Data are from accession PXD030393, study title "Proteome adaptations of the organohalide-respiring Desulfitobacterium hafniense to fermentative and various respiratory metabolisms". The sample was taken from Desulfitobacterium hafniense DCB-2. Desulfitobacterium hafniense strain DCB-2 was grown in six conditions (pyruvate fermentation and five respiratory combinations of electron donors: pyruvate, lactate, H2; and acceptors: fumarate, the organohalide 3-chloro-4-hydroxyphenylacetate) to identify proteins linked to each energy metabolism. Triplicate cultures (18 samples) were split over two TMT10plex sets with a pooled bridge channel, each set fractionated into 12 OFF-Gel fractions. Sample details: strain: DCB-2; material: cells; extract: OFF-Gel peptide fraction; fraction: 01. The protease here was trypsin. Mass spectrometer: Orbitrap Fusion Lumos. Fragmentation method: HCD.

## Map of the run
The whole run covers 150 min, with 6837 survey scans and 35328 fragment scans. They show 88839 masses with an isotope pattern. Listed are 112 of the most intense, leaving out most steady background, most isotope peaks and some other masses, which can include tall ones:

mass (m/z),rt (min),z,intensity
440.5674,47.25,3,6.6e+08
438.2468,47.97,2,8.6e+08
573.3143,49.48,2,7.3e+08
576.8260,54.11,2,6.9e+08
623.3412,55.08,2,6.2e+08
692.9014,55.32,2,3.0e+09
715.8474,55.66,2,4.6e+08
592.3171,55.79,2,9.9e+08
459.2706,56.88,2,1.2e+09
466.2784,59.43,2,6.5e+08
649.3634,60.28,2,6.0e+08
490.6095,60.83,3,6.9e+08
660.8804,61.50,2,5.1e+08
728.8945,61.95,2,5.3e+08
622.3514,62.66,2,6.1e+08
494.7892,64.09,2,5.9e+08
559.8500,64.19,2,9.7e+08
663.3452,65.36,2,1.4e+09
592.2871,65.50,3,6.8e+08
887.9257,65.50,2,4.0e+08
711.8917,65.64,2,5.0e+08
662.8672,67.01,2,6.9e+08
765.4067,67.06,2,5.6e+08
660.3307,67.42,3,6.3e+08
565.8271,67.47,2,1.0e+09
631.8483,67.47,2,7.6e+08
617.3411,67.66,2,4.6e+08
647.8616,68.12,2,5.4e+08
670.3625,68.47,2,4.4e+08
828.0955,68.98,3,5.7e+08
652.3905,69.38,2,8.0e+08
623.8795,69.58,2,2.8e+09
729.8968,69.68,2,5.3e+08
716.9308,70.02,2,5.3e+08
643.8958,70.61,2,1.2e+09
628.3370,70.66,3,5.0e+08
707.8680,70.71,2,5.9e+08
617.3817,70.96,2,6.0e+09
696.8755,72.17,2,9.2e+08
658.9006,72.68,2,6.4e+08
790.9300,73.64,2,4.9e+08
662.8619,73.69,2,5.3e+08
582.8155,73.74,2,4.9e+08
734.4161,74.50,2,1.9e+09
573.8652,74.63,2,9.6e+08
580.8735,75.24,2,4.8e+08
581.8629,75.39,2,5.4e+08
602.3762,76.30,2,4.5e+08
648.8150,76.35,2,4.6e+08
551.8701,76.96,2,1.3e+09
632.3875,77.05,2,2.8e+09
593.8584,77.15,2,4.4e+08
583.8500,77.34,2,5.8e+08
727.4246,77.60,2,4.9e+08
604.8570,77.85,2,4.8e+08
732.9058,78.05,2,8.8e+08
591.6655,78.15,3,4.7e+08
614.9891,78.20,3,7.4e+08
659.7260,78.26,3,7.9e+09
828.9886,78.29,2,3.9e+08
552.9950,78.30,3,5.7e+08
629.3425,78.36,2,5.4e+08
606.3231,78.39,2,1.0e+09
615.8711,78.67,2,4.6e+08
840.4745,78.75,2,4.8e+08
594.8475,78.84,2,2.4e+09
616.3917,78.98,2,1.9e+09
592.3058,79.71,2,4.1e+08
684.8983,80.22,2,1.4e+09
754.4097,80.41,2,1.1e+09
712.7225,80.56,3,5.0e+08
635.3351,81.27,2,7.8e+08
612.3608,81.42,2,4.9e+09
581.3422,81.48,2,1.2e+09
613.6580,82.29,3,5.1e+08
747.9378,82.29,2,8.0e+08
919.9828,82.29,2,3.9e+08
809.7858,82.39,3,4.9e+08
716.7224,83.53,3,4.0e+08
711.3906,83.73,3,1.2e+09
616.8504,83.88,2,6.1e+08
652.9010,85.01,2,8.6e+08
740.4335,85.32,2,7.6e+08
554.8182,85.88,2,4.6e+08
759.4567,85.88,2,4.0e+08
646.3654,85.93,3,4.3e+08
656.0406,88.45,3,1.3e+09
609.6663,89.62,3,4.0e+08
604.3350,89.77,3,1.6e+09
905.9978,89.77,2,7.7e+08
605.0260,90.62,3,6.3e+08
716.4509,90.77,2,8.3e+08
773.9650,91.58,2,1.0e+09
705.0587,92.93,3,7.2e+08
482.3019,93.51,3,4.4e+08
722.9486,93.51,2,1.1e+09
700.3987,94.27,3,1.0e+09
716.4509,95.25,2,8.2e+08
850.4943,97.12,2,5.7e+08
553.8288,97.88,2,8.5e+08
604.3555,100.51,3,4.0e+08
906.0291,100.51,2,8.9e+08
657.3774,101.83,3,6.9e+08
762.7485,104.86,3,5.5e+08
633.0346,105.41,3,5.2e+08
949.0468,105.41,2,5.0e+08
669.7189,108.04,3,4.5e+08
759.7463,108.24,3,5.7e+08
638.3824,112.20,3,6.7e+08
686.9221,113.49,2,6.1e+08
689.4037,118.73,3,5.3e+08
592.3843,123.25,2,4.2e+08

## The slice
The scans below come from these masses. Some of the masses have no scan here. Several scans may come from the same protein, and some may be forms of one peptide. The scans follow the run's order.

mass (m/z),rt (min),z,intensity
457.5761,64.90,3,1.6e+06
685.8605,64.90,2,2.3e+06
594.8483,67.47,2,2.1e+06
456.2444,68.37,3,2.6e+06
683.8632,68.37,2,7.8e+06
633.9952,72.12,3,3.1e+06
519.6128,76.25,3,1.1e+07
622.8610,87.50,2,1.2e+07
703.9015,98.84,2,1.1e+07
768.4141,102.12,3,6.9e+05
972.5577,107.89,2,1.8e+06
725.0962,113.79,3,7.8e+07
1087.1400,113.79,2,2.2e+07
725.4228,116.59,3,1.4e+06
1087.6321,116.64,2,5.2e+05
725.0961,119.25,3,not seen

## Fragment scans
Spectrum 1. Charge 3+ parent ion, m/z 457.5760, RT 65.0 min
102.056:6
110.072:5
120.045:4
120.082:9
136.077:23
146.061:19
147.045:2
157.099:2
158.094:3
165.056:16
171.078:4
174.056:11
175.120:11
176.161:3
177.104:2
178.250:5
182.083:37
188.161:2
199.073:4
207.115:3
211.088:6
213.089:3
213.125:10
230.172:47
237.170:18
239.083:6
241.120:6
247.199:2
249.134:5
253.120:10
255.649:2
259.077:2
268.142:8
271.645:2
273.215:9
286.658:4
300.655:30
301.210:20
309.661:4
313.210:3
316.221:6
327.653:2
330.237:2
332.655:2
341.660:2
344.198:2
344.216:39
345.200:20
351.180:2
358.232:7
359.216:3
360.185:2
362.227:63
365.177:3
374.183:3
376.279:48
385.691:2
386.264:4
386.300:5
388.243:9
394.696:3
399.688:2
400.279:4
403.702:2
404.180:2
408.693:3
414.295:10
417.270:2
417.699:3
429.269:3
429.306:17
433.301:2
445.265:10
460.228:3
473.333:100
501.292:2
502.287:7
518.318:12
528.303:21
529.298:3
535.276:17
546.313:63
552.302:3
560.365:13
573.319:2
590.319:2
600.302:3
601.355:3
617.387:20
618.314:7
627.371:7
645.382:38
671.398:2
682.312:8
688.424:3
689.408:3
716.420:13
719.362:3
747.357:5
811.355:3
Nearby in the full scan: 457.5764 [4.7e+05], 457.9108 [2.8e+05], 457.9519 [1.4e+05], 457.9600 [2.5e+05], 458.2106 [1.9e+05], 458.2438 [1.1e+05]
Annotation:
102.056 → imm(E)
230.172 → tag ion
237.170 → y2^2+
345.200 → b1
376.279 → y1
473.333 → y2
535.276 → b2
560.365 → y3
618.314 → b3-64
671.398 → y4-18
682.312 → b3
689.408 → y4
747.357 → b4-64
811.355 → b4
Candidate: [+229.1629]-DW[+3.9949]M[+15.9949]ESPK[+229.1629] (90%)
From: Precorrin-6x reductase (Dhaf_1301, B8G239)

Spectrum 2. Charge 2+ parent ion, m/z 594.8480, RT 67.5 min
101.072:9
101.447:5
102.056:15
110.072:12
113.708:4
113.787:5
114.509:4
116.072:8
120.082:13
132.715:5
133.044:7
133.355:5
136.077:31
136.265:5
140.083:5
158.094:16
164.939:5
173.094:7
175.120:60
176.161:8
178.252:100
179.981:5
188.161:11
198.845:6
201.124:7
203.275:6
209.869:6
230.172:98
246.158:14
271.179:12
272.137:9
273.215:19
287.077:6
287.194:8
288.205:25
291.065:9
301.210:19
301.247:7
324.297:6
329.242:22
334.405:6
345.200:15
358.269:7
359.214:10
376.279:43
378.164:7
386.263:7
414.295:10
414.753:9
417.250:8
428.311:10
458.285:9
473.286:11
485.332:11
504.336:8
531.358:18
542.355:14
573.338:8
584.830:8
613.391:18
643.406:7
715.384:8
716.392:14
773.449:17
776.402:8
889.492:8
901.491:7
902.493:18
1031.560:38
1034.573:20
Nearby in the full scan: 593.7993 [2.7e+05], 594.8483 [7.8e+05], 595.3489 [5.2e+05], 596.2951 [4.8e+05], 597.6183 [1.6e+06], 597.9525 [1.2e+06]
Annotation:
102.056 → imm(E)
158.094 → y1-17
175.120 → y1
230.172 → tag ion
271.179 → y2-17
273.215 → a1
288.205 → y2
301.210 → b1
414.295 → b2
417.250 → y3
485.332 → b3
643.406 → b5
901.491 → b7
Candidate: [+229.1629]-ALATGEELR (98%)
From: PAS modulated sigma54 specific transcriptional regulator, Fis family (Dhaf_2866, B8FXH0)

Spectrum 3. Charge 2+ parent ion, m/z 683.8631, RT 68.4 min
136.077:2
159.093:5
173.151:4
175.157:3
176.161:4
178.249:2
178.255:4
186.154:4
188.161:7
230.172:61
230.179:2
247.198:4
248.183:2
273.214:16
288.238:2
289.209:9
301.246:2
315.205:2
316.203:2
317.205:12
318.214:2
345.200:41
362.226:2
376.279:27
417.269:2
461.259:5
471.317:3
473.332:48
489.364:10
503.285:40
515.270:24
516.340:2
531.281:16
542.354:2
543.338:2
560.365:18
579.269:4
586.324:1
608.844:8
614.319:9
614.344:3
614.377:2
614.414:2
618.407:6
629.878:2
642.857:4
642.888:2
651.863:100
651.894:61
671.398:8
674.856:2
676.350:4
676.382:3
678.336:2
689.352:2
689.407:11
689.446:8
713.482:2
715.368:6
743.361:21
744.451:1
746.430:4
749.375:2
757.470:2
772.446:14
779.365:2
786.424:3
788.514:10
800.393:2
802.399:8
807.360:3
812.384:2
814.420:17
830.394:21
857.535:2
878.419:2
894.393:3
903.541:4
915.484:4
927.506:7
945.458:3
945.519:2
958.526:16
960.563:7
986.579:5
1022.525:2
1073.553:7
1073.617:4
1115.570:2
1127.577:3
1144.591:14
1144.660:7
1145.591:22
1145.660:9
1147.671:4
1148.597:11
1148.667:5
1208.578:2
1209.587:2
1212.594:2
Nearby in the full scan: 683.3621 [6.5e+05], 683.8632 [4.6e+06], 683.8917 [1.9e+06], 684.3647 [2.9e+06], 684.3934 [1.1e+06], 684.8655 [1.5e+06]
Relative to scan 1, the neutral mass is about 3.99 Da lighter. The peaks in common include scan 1's b1, y1, y2, y3 and y4. Moved by the same mass: that scan's b2 to 531.281, b4 to 807.360.
Annotation:
159.093 → imm(W)
230.172 → tag ion
317.205 → a1
345.200 → b1
376.279 → y1
473.332 → y2
503.285 → a2
531.281 → b2
542.354 → y3-18
543.338 → y3-17
560.365 → y3
614.319 → b3-64
651.863 → precursor-64^2+
671.398 → y4-18
674.856 → precursor-18^2+
689.407 → y4
743.361 → b4-64
772.446 → y5-64
779.365 → a4
807.360 → b4
830.394 → b5-64
894.393 → b5
958.526 → y6-64
1022.525 → y6
Candidate: [+229.1629]-DWM[+15.9949]ESPK[+229.1629] (99%)
From: Precorrin-6x reductase (Dhaf_1301, B8G239)
Probable second peptide in the scan: [+229.1629]-SM[+15.9949]DVAEIK[+229.1629]/2 at m/z 683.89, with y2 489.364, b3 579.269, y3 618.407, b4 678.336, y4 689.446, b5 749.375, y5 788.514, b6 878.419, y6 903.541

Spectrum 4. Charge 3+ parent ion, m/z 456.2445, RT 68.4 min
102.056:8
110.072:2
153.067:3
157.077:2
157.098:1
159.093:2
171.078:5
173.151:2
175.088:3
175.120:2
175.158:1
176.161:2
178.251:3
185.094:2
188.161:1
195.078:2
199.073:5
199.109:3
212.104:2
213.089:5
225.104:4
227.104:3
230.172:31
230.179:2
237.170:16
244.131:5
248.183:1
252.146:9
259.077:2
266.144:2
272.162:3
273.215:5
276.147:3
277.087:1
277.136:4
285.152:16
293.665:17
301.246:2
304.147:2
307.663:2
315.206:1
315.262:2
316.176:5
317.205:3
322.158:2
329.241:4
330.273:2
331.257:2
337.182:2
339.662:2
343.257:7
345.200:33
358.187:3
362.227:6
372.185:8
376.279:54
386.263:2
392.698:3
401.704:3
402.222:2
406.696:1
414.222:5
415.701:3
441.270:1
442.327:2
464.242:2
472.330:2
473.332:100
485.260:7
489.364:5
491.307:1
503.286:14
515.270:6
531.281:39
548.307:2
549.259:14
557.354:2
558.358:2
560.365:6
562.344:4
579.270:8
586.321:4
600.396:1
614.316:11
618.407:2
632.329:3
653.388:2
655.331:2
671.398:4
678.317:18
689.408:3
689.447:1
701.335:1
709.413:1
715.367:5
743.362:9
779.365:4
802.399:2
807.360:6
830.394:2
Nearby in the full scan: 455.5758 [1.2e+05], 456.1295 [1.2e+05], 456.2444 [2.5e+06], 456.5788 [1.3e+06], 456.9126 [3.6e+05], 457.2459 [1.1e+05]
Same neutral mass as scan 3, at another charge and at about the same time. Recurring here: that scan's b1, b2, b4, y1, y2, y3 and y4.
Annotation:
102.056 → imm(E)
157.098 → SP-28 internal
159.093 → imm(W)
185.094 → SP internal
230.172 → tag ion
237.170 → y2^2+
259.077 → M[+15.9949]E-18 internal
277.087 → M[+15.9949]E internal
317.205 → a1
345.200 → b1
376.279 → y1
473.332 → y2
503.286 → a2
531.281 → b2
560.365 → y3
614.316 → b3-64
671.398 → y4-18
678.317 → b3
689.408 → y4
743.362 → b4-64
779.365 → a4
807.360 → b4
830.394 → b5-64
Candidate: [+229.1629]-DWM[+15.9949]ESPK[+229.1629] (99%)
From: Precorrin-6x reductase (Dhaf_1301, B8G239)

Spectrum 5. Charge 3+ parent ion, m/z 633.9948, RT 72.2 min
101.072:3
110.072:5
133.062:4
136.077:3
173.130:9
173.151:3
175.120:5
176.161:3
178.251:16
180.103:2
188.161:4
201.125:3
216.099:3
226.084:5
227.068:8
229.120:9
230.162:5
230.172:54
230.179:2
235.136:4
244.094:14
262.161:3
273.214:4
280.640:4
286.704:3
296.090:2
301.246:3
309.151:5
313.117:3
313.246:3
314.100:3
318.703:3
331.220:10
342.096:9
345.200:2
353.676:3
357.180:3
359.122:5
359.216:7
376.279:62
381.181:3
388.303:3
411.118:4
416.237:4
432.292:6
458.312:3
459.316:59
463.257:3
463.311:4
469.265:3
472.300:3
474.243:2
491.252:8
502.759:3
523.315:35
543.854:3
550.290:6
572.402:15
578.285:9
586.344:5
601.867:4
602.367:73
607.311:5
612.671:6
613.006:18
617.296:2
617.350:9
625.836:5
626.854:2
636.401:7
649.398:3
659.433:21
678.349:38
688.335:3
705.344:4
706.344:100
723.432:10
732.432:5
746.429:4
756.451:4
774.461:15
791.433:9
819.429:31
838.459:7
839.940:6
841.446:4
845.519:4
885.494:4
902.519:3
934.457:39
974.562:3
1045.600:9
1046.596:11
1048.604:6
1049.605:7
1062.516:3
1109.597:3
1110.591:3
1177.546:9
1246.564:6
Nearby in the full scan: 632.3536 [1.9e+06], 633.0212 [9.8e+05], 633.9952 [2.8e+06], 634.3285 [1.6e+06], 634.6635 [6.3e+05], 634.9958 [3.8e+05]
Annotation:
101.072 → imm(Q)
216.099 → SGA internal
230.162 → y2-64^2+
230.172 → tag ion
262.161 → y2^2+
286.704 → y3-64^2+
318.703 → y3^2+
331.220 → b1
357.180 → LDQ internal
359.122 → DQD internal
376.279 → y1
459.316 → y2-64
463.257 → a2
491.252 → b2
523.315 → y2
550.290 → a3
572.402 → y3-64
578.285 → b3
617.296 → b4-18
636.401 → y3
659.433 → y4-64
678.349 → a5
688.335 → b5-18
706.344 → b5
723.432 → y4
774.461 → y5-64
791.433 → a6
819.429 → b6
838.459 → y5
902.519 → y6-64
934.457 → b7
1062.516 → b8
1177.546 → b9
1246.564 → b10-18
Candidate: [+229.1629]-TC[+57.0215]SGALDQDSLM[+15.9949]K[+229.1629] (99%)
From: Precorrin-6x reductase (Dhaf_1301, B8G239)

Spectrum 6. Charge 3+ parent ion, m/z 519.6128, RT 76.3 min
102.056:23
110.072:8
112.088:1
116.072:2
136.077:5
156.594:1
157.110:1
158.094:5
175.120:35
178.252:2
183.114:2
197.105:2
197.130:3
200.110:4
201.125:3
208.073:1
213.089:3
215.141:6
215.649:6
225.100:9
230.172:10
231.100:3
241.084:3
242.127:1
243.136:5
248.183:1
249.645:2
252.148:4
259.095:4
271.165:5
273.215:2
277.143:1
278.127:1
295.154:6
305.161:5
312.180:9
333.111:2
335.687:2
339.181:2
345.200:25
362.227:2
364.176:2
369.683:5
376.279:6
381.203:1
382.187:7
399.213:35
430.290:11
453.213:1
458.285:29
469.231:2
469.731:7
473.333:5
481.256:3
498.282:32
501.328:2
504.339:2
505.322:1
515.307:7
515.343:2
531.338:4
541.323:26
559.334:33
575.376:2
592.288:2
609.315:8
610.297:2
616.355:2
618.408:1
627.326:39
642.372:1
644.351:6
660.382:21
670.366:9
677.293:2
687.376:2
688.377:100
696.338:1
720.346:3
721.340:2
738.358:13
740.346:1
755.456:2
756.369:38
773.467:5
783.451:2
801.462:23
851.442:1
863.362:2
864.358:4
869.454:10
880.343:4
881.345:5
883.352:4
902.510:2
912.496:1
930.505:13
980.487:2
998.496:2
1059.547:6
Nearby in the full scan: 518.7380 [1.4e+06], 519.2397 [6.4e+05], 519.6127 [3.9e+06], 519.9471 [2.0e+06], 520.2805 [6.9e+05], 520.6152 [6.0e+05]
Annotation:
102.056 → imm(E)
110.072 → imm(H)
112.088 → imm(R-17)
156.594 → y2^2+
157.110 → y1-18
158.094 → y1-17
175.120 → y1
197.105 → SH-28 internal
197.130 → IT-18 internal
200.110 → y3^2+
213.089 → TE-18 internal
215.141 → IT internal
225.100 → SH internal
230.172 → tag ion
231.100 → TE internal
241.084 → EE-18 internal
243.136 → EL internal
249.645 → y4^2+
259.095 → EE internal
295.154 → y2-17
305.161 → y5-18^2+
312.180 → y2
345.200 → b1
369.683 → y6-18^2+
381.203 → y3-18
382.187 → y3-17
399.213 → y3
430.290 → a2
453.213 → EVSH internal
458.285 → b2
481.256 → y4-17
498.282 → y4
531.338 → a3
541.323 → b3-18
559.334 → b3
609.315 → y5-18
610.297 → y5-17
627.326 → y5
660.382 → a4
670.366 → b4-18
688.377 → b4
738.358 → y6-18
756.369 → y6
773.467 → a5
783.451 → b5-18
801.462 → b5
851.442 → y7-18
869.454 → y7
902.510 → a6
912.496 → b6-18
930.505 → b6
980.487 → y8-18
998.496 → y8
1059.547 → b7
Candidate: [+229.1629]-DITELEEVSHR (99%)
From: PAS modulated sigma54 specific transcriptional regulator, Fis family (Dhaf_2866, B8FXH0)

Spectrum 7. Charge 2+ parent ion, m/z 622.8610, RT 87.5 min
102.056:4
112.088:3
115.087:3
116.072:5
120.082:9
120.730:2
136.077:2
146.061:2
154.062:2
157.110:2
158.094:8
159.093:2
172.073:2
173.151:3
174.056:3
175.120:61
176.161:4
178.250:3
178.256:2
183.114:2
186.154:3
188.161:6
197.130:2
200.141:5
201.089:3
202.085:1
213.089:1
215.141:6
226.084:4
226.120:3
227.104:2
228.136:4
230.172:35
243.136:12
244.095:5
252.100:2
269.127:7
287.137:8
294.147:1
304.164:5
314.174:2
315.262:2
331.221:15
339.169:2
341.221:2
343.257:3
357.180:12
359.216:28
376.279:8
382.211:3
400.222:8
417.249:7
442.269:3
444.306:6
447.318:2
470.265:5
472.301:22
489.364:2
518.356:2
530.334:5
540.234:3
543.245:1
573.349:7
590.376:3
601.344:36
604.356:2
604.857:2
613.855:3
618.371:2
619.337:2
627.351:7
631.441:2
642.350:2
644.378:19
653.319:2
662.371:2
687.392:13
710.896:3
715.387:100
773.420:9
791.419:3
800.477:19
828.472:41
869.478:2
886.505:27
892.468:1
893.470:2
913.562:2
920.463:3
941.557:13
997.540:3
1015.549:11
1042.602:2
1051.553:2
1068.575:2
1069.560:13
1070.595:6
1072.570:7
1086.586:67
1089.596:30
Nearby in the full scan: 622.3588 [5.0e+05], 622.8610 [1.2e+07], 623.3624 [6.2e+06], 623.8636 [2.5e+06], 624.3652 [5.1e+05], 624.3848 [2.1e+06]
Annotation:
102.056 → imm(E)
112.088 → imm(R-17)
157.110 → y1-18
158.094 → y1-17
175.120 → y1
200.141 → NI-28 internal
215.141 → LE-28 internal
226.084 → EN-18 internal
228.136 → NI internal
230.172 → tag ion
243.136 → LE internal
244.095 → EN internal
287.137 → y2-17
304.164 → y2
331.221 → a1
339.169 → LEN-18 internal
341.221 → NIL internal
357.180 → LEN internal
359.216 → b1
400.222 → y3-17
417.249 → y3
444.306 → a2
470.265 → LENI internal
472.301 → b2
530.334 → y4
573.349 → a3
601.344 → b3
613.855 → precursor-18^2+
627.351 → y5-17
644.378 → y5
687.392 → a4
715.387 → b4
773.420 → y6
800.477 → a5
828.472 → b5
869.478 → y7-17
886.505 → y7
913.562 → a6
941.557 → b6
1042.602 → a7
1070.595 → b7
Candidate: [+229.1629]-ELENILER (99%)
From: PAS modulated sigma54 specific transcriptional regulator, Fis family (Dhaf_2866, B8FXH0)

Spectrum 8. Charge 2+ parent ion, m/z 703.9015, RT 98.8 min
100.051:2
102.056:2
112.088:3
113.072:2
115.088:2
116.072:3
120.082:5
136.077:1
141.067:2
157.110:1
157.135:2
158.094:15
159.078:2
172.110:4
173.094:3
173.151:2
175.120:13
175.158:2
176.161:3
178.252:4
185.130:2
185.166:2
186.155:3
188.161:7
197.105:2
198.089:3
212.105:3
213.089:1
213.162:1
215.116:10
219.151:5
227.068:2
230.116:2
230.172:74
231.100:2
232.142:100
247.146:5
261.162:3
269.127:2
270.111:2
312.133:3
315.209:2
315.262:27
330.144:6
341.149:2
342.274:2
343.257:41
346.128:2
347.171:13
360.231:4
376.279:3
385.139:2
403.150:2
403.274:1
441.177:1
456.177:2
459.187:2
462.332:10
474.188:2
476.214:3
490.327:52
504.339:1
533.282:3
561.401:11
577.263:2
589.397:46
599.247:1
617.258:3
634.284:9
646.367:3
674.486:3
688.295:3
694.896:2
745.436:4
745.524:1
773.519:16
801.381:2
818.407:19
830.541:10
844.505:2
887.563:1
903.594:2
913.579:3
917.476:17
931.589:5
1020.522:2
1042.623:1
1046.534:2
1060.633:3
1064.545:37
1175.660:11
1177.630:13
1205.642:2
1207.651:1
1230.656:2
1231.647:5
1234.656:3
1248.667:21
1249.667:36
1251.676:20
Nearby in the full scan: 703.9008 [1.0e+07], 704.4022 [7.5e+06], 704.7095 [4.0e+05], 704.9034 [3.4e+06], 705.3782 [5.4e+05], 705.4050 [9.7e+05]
Annotation:
102.056 → imm(E)
112.088 → imm(R-17)
120.082 → imm(F)
141.067 → GT-18 internal
157.110 → y1-18
157.135 → LA-28 internal
158.094 → y1-17
159.078 → GT internal
175.120 → y1
185.130 → LA internal
185.166 → VL-28 internal
212.105 → AGT-18 internal
213.089 → TE-18 internal
213.162 → VL internal
215.116 → y2-17
219.151 → FV-28 internal
230.116 → AGT internal
230.172 → tag ion
231.100 → TE internal
232.142 → y2
247.146 → FV internal
315.262 → a1
330.144 → y3-17
343.257 → b1
346.128 → TED internal
347.171 → y3
360.231 → FVL internal
403.150 → GTED internal
459.187 → y4-17
462.332 → a2
476.214 → y4
490.327 → b2
561.401 → a3
577.263 → y5
589.397 → b3
617.258 → y6-17
634.284 → y6
688.295 → y7-17
694.896 → precursor-18^2+
745.524 → a5
773.519 → b5
801.381 → y8-17
818.407 → y8
830.541 → b6
903.594 → a7
913.579 → b7-18
917.476 → y9
931.589 → b7
1042.623 → b8-18
1046.534 → y10-18
1060.633 → b8
1064.545 → y10
1175.660 → b9
Candidate: [+229.1629]-LFVLAGTEDGR (99%)
From: Precorrin-6x reductase (Dhaf_1301, B8G239)

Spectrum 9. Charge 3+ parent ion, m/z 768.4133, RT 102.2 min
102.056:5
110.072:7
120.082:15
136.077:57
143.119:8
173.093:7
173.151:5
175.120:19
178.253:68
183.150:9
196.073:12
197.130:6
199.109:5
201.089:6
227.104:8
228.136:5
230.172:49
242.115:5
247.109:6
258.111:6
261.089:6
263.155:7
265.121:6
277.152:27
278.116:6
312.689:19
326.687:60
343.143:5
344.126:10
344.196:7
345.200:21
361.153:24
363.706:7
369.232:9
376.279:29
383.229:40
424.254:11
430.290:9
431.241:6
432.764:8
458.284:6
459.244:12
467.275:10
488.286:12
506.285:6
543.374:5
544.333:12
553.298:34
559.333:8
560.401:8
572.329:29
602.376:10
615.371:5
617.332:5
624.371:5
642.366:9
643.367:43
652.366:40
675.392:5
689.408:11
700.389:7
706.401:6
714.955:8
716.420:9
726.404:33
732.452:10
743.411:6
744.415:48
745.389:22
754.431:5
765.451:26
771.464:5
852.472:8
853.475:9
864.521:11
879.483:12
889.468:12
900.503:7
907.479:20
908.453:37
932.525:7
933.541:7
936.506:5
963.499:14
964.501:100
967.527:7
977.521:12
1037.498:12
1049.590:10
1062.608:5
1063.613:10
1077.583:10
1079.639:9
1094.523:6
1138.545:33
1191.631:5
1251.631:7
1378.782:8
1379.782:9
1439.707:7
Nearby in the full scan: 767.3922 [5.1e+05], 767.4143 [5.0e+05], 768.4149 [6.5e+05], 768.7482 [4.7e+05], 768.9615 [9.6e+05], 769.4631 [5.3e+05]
Annotation:
102.056 → imm(E)
110.072 → imm(H)
136.077 → imm(Y)
175.120 → y1
230.172 → tag ion
258.111 → GAE internal
277.152 → b3^2+
326.687 → b4^2+
383.229 → b5^2+
424.254 → b2
432.764 → b6^2+
467.275 → b7-18^2+
488.286 → y4
553.298 → b3
617.332 → y5
624.371 → a4
652.366 → b4
745.389 → y7
765.451 → b5
864.521 → b6
908.453 → y8
933.541 → b7-18
1037.498 → y9
1138.545 → y10
1251.631 → y11
1439.707 → y13
Candidate: [+229.1629]-GHEVLVSTLTEYGAELAER (99%)
From: Precorrin-6x reductase (Dhaf_1301, B8G239)

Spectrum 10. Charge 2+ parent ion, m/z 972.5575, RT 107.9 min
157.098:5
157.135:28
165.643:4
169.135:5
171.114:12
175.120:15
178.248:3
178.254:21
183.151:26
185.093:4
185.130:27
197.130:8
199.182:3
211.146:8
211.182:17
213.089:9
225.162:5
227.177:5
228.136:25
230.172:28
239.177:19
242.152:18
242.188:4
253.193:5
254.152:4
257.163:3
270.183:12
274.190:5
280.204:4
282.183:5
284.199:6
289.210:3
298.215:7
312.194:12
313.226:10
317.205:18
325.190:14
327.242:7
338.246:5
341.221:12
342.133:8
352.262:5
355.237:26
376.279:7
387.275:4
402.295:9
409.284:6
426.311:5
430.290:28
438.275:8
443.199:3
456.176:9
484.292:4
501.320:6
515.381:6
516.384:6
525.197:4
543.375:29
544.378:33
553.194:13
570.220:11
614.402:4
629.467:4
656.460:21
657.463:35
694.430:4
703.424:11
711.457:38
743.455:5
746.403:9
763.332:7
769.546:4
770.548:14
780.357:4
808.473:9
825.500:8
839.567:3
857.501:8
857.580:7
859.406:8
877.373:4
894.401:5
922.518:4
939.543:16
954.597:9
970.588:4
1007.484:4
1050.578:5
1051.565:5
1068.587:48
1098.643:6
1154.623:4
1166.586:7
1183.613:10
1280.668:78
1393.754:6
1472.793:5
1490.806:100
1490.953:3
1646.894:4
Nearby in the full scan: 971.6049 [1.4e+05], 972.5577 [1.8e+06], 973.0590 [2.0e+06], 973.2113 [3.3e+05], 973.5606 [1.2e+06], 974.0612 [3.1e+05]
Annotation:
157.098 → GV internal
157.135 → a2
169.135 → VP-28 internal
171.114 → IG internal
175.120 → y1
183.151 → PI-28 internal
185.093 → PD-28 internal
185.130 → b2
197.130 → VP internal
199.182 → LI-28 internal
211.146 → PI internal
213.089 → PD internal
227.177 → LI internal
228.136 → IN internal
254.152 → GVP internal
257.163 → y2-17
270.183 → IGV internal
274.190 → y2
280.204 → b3-18
284.199 → LIG internal
298.215 → b3
325.190 → NPI internal
327.242 → a4
341.221 → INI internal
342.133 → PDE internal
355.237 → b4
387.275 → y3
438.275 → PINI internal
456.176 → PDEN internal
484.292 → y4-17
501.320 → y4
570.220 → PDENN internal
614.402 → y5
694.430 → y6-17
711.457 → y6
808.473 → y7-17
825.500 → y7
922.518 → y8-17
939.543 → y8
1050.578 → y9-18
1051.565 → y9-17
1068.587 → y9
1166.586 → y10-17
1183.613 → y10
1280.668 → y11
1393.754 → y12
1472.793 → y13-18
1490.806 → y13
1646.894 → y15
Candidate: ALIGVPIPDENNPINIVR (99%)
From: Hydrogen:quinone oxidoreductase (Dhaf_2742, B8FWF6)

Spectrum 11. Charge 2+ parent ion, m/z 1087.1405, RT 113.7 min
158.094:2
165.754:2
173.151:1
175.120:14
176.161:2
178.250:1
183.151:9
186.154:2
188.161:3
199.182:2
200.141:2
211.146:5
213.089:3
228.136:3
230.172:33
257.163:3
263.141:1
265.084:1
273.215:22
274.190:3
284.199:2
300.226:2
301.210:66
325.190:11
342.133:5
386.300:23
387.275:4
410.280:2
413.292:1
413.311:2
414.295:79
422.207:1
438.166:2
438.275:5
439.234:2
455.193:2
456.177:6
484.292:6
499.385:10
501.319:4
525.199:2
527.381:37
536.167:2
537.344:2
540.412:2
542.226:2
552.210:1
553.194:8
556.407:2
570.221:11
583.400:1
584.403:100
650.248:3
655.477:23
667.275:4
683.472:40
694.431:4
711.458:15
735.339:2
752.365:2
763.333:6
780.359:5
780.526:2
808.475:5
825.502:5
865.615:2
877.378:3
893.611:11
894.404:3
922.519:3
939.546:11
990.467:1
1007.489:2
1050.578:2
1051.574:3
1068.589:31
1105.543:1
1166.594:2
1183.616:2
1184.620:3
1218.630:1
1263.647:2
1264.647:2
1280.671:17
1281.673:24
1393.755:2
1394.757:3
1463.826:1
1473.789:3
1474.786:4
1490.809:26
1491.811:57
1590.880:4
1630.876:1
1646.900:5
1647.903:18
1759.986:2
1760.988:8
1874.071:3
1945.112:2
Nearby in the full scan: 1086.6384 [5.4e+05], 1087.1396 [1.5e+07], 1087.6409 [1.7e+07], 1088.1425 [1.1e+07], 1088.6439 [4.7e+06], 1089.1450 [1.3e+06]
Compared with scan 10, the neutral mass is about 229.17 Da heavier. Recurring here: that scan's y7, y8, y9, y10, y11, y12, y13 and y15. Moved by the same mass: that scan's b2 to 414.295, b3 to 527.381, b4 to 584.403.
Annotation:
158.094 → y1-17
175.120 → y1
183.151 → PI-28 internal
200.141 → IN-28 internal
211.146 → PI internal
213.089 → PD internal
228.136 → IN internal
230.172 → tag ion
257.163 → y2-17
273.215 → a1
274.190 → y2
284.199 → LIG internal
301.210 → b1
325.190 → NPI internal
342.133 → PDE internal
386.300 → a2
387.275 → y3
414.295 → b2
438.275 → PINI internal
439.234 → NNPI internal
455.193 → ENNP internal
456.177 → PDEN internal
484.292 → y4-17
499.385 → a3
501.319 → y4
527.381 → b3
537.344 → PINIV internal
556.407 → a4
570.221 → PDENN internal
584.403 → b4
655.477 → a5
667.275 → PDENNP internal
683.472 → b5
694.431 → y6-17
711.458 → y6
780.526 → b6
808.475 → y7-17
825.502 → y7
865.615 → a7
893.611 → b7
922.519 → y8-17
939.546 → y8
1050.578 → y9-18
1068.589 → y9
1166.594 → y10-17
1183.616 → y10
1184.620 → y10 13C
1263.647 → y11-17
1264.647 → y11-17 13C
1280.671 → y11
1281.673 → y11 13C
1393.755 → y12
1394.757 → y12 13C
1473.789 → y13-17
1474.786 → y13-17 13C
1490.809 → y13
1646.900 → y15
1759.986 → y16
Candidate: [+229.1629]-ALIGVPIPDENNPINIVR (99%)
From: Hydrogen:quinone oxidoreductase (Dhaf_2742, B8FWF6)

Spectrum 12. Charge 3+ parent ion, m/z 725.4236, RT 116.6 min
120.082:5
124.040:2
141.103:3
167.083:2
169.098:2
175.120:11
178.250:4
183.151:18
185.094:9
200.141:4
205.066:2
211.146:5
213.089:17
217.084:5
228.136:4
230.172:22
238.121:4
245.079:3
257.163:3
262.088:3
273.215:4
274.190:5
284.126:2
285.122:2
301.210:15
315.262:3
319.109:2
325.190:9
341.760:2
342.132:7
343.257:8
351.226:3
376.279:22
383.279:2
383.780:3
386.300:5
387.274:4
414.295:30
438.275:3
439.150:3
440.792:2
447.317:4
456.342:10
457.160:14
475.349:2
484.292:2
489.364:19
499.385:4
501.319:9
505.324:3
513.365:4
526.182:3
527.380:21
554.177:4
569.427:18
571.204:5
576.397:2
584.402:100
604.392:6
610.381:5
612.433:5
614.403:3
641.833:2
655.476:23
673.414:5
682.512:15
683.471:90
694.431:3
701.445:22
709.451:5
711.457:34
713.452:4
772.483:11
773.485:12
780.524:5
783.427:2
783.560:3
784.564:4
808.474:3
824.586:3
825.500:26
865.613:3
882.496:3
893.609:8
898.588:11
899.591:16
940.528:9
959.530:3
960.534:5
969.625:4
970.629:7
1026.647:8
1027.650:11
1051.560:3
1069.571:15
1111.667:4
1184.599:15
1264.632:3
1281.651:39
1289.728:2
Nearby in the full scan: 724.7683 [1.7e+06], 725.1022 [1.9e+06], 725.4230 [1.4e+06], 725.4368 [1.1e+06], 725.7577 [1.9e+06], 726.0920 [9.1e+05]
Compared with scan 11, the neutral mass is about 0.98 Da heavier. The peaks in common include scan 11's b6, b7, y1, y2, y3, y4, y6 and y7. Moved by the same mass: scan 11's y8 to 940.528, y9 to 1069.571, y10 to 1184.599, y11 to 1281.651.
Annotation:
175.120 → y1
183.151 → PI-28 internal
185.094 → PD-28 internal
200.141 → IN-28 internal
211.146 → PI internal
213.089 → PD internal
217.084 → DE-28 internal
228.136 → IN internal
230.172 → tag ion
245.079 → DE internal
257.163 → y2-17
273.215 → a1
274.190 → y2
301.210 → b1
325.190 → NPI internal
342.132 → PDE internal
386.300 → a2
387.274 → y3
414.295 → b2
438.275 → PINI internal
457.160 → PDEN[+0.9840] internal
484.292 → y4-17
499.385 → a3
501.319 → y4
527.380 → b3
571.204 → PDEN[+0.9840]N internal
584.402 → b4
614.403 → y5
655.476 → a5
683.471 → b5
694.431 → y6-17
711.457 → y6
780.524 → b6
808.474 → y7-17
825.500 → y7
865.613 → a7
893.609 → b7
940.528 → y8
1051.560 → y9-18
1069.571 → y9
1184.599 → y10
1264.632 → y11-17
1281.651 → y11
Candidate: [+229.1629]-ALIGVPIPDEN[+0.9840]NPINIVR (99%)
From: Hydrogen:quinone oxidoreductase (Dhaf_2742, B8FWF6)

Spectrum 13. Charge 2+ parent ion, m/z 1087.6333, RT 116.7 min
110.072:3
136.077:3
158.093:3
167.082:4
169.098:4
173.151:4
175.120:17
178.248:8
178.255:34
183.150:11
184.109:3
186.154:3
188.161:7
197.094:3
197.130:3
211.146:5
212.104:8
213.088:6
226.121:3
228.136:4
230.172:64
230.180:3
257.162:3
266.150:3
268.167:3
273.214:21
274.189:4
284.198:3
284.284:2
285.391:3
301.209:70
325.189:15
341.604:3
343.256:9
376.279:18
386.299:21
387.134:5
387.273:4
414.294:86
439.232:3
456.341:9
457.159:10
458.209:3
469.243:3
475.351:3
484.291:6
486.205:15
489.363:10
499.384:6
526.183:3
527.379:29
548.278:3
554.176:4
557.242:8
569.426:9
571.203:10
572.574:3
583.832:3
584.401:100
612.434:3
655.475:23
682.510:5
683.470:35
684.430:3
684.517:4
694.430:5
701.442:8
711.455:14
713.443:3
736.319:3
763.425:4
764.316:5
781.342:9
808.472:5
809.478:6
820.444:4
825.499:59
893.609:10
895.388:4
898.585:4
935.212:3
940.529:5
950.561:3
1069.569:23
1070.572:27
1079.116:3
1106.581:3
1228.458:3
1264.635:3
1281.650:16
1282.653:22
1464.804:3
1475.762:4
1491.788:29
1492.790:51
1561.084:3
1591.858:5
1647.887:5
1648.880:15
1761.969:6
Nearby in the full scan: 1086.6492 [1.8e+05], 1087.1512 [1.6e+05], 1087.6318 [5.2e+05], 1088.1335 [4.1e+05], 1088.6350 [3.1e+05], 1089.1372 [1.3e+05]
Same neutral mass as scan 12, at another charge and at about the same time. The peaks in common include that scan's y1, y2, y3, y6, y7, y8, y9 and y11.
Annotation:
158.093 → y1-17
175.120 → y1
183.150 → PI-28 internal
184.109 → NP-28 internal
197.130 → VP internal
211.146 → PI internal
212.104 → NP internal
213.088 → PD internal
228.136 → IN internal
230.172 → tag ion
257.162 → y2-17
273.214 → a1
274.189 → y2
284.198 → LIG internal
301.209 → b1
325.189 → NPI internal
386.299 → a2
387.273 → y3
414.294 → b2
439.232 → NPIN internal
457.159 → PDEN[+0.9840] internal
484.291 → y4-17
499.384 → a3
527.379 → b3
571.203 → PDEN[+0.9840]N internal
584.401 → b4
655.475 → a5
683.470 → b5
694.430 → y6-17
711.455 → y6
808.472 → y7-17
825.499 → y7
893.609 → b7
940.529 → y8
1069.569 → y9
1070.572 → y9 13C
1079.116 → precursor-17^2+
1264.635 → y11-17
1281.650 → y11
1282.653 → y11 13C
1491.788 → y13
1492.790 → y13 13C
1647.887 → y15
Candidate: [+229.1629]-ALIGVPIPDEN[+0.9840]NPINIVR (99%)
From: Hydrogen:quinone oxidoreductase (Dhaf_2742, B8FWF6)

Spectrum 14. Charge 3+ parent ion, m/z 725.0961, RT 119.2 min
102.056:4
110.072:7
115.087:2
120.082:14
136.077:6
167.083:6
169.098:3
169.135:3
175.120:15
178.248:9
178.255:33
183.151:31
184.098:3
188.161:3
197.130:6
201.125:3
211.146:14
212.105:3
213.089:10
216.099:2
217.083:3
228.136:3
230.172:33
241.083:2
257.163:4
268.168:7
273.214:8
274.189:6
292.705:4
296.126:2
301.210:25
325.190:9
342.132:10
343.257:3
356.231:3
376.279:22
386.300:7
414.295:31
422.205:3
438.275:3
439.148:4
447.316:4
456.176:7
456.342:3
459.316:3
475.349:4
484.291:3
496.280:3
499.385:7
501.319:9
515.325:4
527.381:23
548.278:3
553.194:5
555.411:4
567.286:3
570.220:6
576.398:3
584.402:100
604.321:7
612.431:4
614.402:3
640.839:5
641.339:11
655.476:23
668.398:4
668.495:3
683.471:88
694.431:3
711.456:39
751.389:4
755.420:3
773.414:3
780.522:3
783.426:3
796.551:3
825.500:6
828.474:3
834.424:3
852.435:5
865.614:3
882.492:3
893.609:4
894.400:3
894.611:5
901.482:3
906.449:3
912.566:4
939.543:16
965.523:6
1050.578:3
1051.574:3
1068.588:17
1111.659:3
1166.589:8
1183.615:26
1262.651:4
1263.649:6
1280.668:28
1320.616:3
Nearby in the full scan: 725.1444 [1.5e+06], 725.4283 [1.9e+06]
Same neutral mass as scan 11, at another charge, but 6 min later. The peaks in common include that scan's y2, y4, y6, y7, y8, y9, y10 and y11.
Annotation:
102.056 → imm(E)
169.135 → VP-28 internal
175.120 → y1
183.151 → PI-28 internal
197.130 → VP internal
211.146 → PI internal
212.105 → NP internal
213.089 → PD internal
228.136 → IN internal
230.172 → tag ion
257.163 → y2-17
273.214 → a1
274.189 → y2
301.210 → b1
325.190 → NPI internal
342.132 → PDE internal
356.231 → y6^2+
386.300 → a2
414.295 → b2
438.275 → PINI internal
456.176 → PDEN internal
484.291 → y4-17
499.385 → a3
501.319 → y4
527.381 → b3
570.220 → PDENN internal
584.402 → b4
614.402 → y5
640.839 → y11^2+
655.476 → a5
683.471 → b5
694.431 → y6-17
711.456 → y6
780.522 → b6
825.500 → y7
865.614 → a7
893.609 → b7
939.543 → y8
1050.578 → y9-18
1051.574 → y9-18 13C
1068.588 → y9
1166.589 → y10-17
1183.615 → y10
1262.651 → y11-18
1263.649 → y11-17
1280.668 → y11
Candidate: [+229.1629]-ALIGVPIPDENNPINIVR (99%)
From: Hydrogen:quinone oxidoreductase (Dhaf_2742, B8FWF6)

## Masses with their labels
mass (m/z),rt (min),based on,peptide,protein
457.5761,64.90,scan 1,[+229.1629]-DW[+3.9949]M[+15.9949]ESPK[+229.1629],Precorrin-6x reductase (B8G239)
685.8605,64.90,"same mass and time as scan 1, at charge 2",[+229.1629]-DW[+3.9949]M[+15.9949]ESPK[+229.1629],Precorrin-6x reductase (B8G239)
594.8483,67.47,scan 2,[+229.1629]-ALATGEELR,"PAS modulated sigma54 specific transcriptional regulator, Fis family (B8FXH0)"
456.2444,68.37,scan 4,[+229.1629]-DWM[+15.9949]ESPK[+229.1629],Precorrin-6x reductase (B8G239)
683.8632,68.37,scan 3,[+229.1629]-DWM[+15.9949]ESPK[+229.1629],Precorrin-6x reductase (B8G239)
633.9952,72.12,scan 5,[+229.1629]-TC[+57.0215]SGALDQDSLM[+15.9949]K[+229.1629],Precorrin-6x reductase (B8G239)
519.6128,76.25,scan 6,[+229.1629]-DITELEEVSHR,"PAS modulated sigma54 specific transcriptional regulator, Fis family (B8FXH0)"
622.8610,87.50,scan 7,[+229.1629]-ELENILER,"PAS modulated sigma54 specific transcriptional regulator, Fis family (B8FXH0)"
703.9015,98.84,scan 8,[+229.1629]-LFVLAGTEDGR,Precorrin-6x reductase (B8G239)
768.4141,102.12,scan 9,[+229.1629]-GHEVLVSTLTEYGAELAER,Precorrin-6x reductase (B8G239)
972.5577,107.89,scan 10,ALIGVPIPDENNPINIVR,Hydrogen:quinone oxidoreductase (B8FWF6)
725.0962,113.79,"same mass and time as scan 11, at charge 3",[+229.1629]-ALIGVPIPDENNPINIVR,Hydrogen:quinone oxidoreductase (B8FWF6)
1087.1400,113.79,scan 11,[+229.1629]-ALIGVPIPDENNPINIVR,Hydrogen:quinone oxidoreductase (B8FWF6)
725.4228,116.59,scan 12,[+229.1629]-ALIGVPIPDEN[+0.9840]NPINIVR,Hydrogen:quinone oxidoreductase (B8FWF6)
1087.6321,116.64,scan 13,[+229.1629]-ALIGVPIPDEN[+0.9840]NPINIVR,Hydrogen:quinone oxidoreductase (B8FWF6)
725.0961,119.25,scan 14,[+229.1629]-ALIGVPIPDENNPINIVR,Hydrogen:quinone oxidoreductase (B8FWF6)

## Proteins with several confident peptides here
- Scans 1, 3, 4, 5, 8 and 9: 4 peptides of Precorrin-6x reductase (Dhaf_1301, B8G239). These scans cover residues 3-13, 23-41, 46-58 and 141-147 of its 261 residues.
- Scans 2, 6 and 7: 3 peptides of PAS modulated sigma54 specific transcriptional regulator, Fis family (Dhaf_2866, B8FXH0). These scans cover residues 198-206, 239-249 and 616-623 of its 703 residues.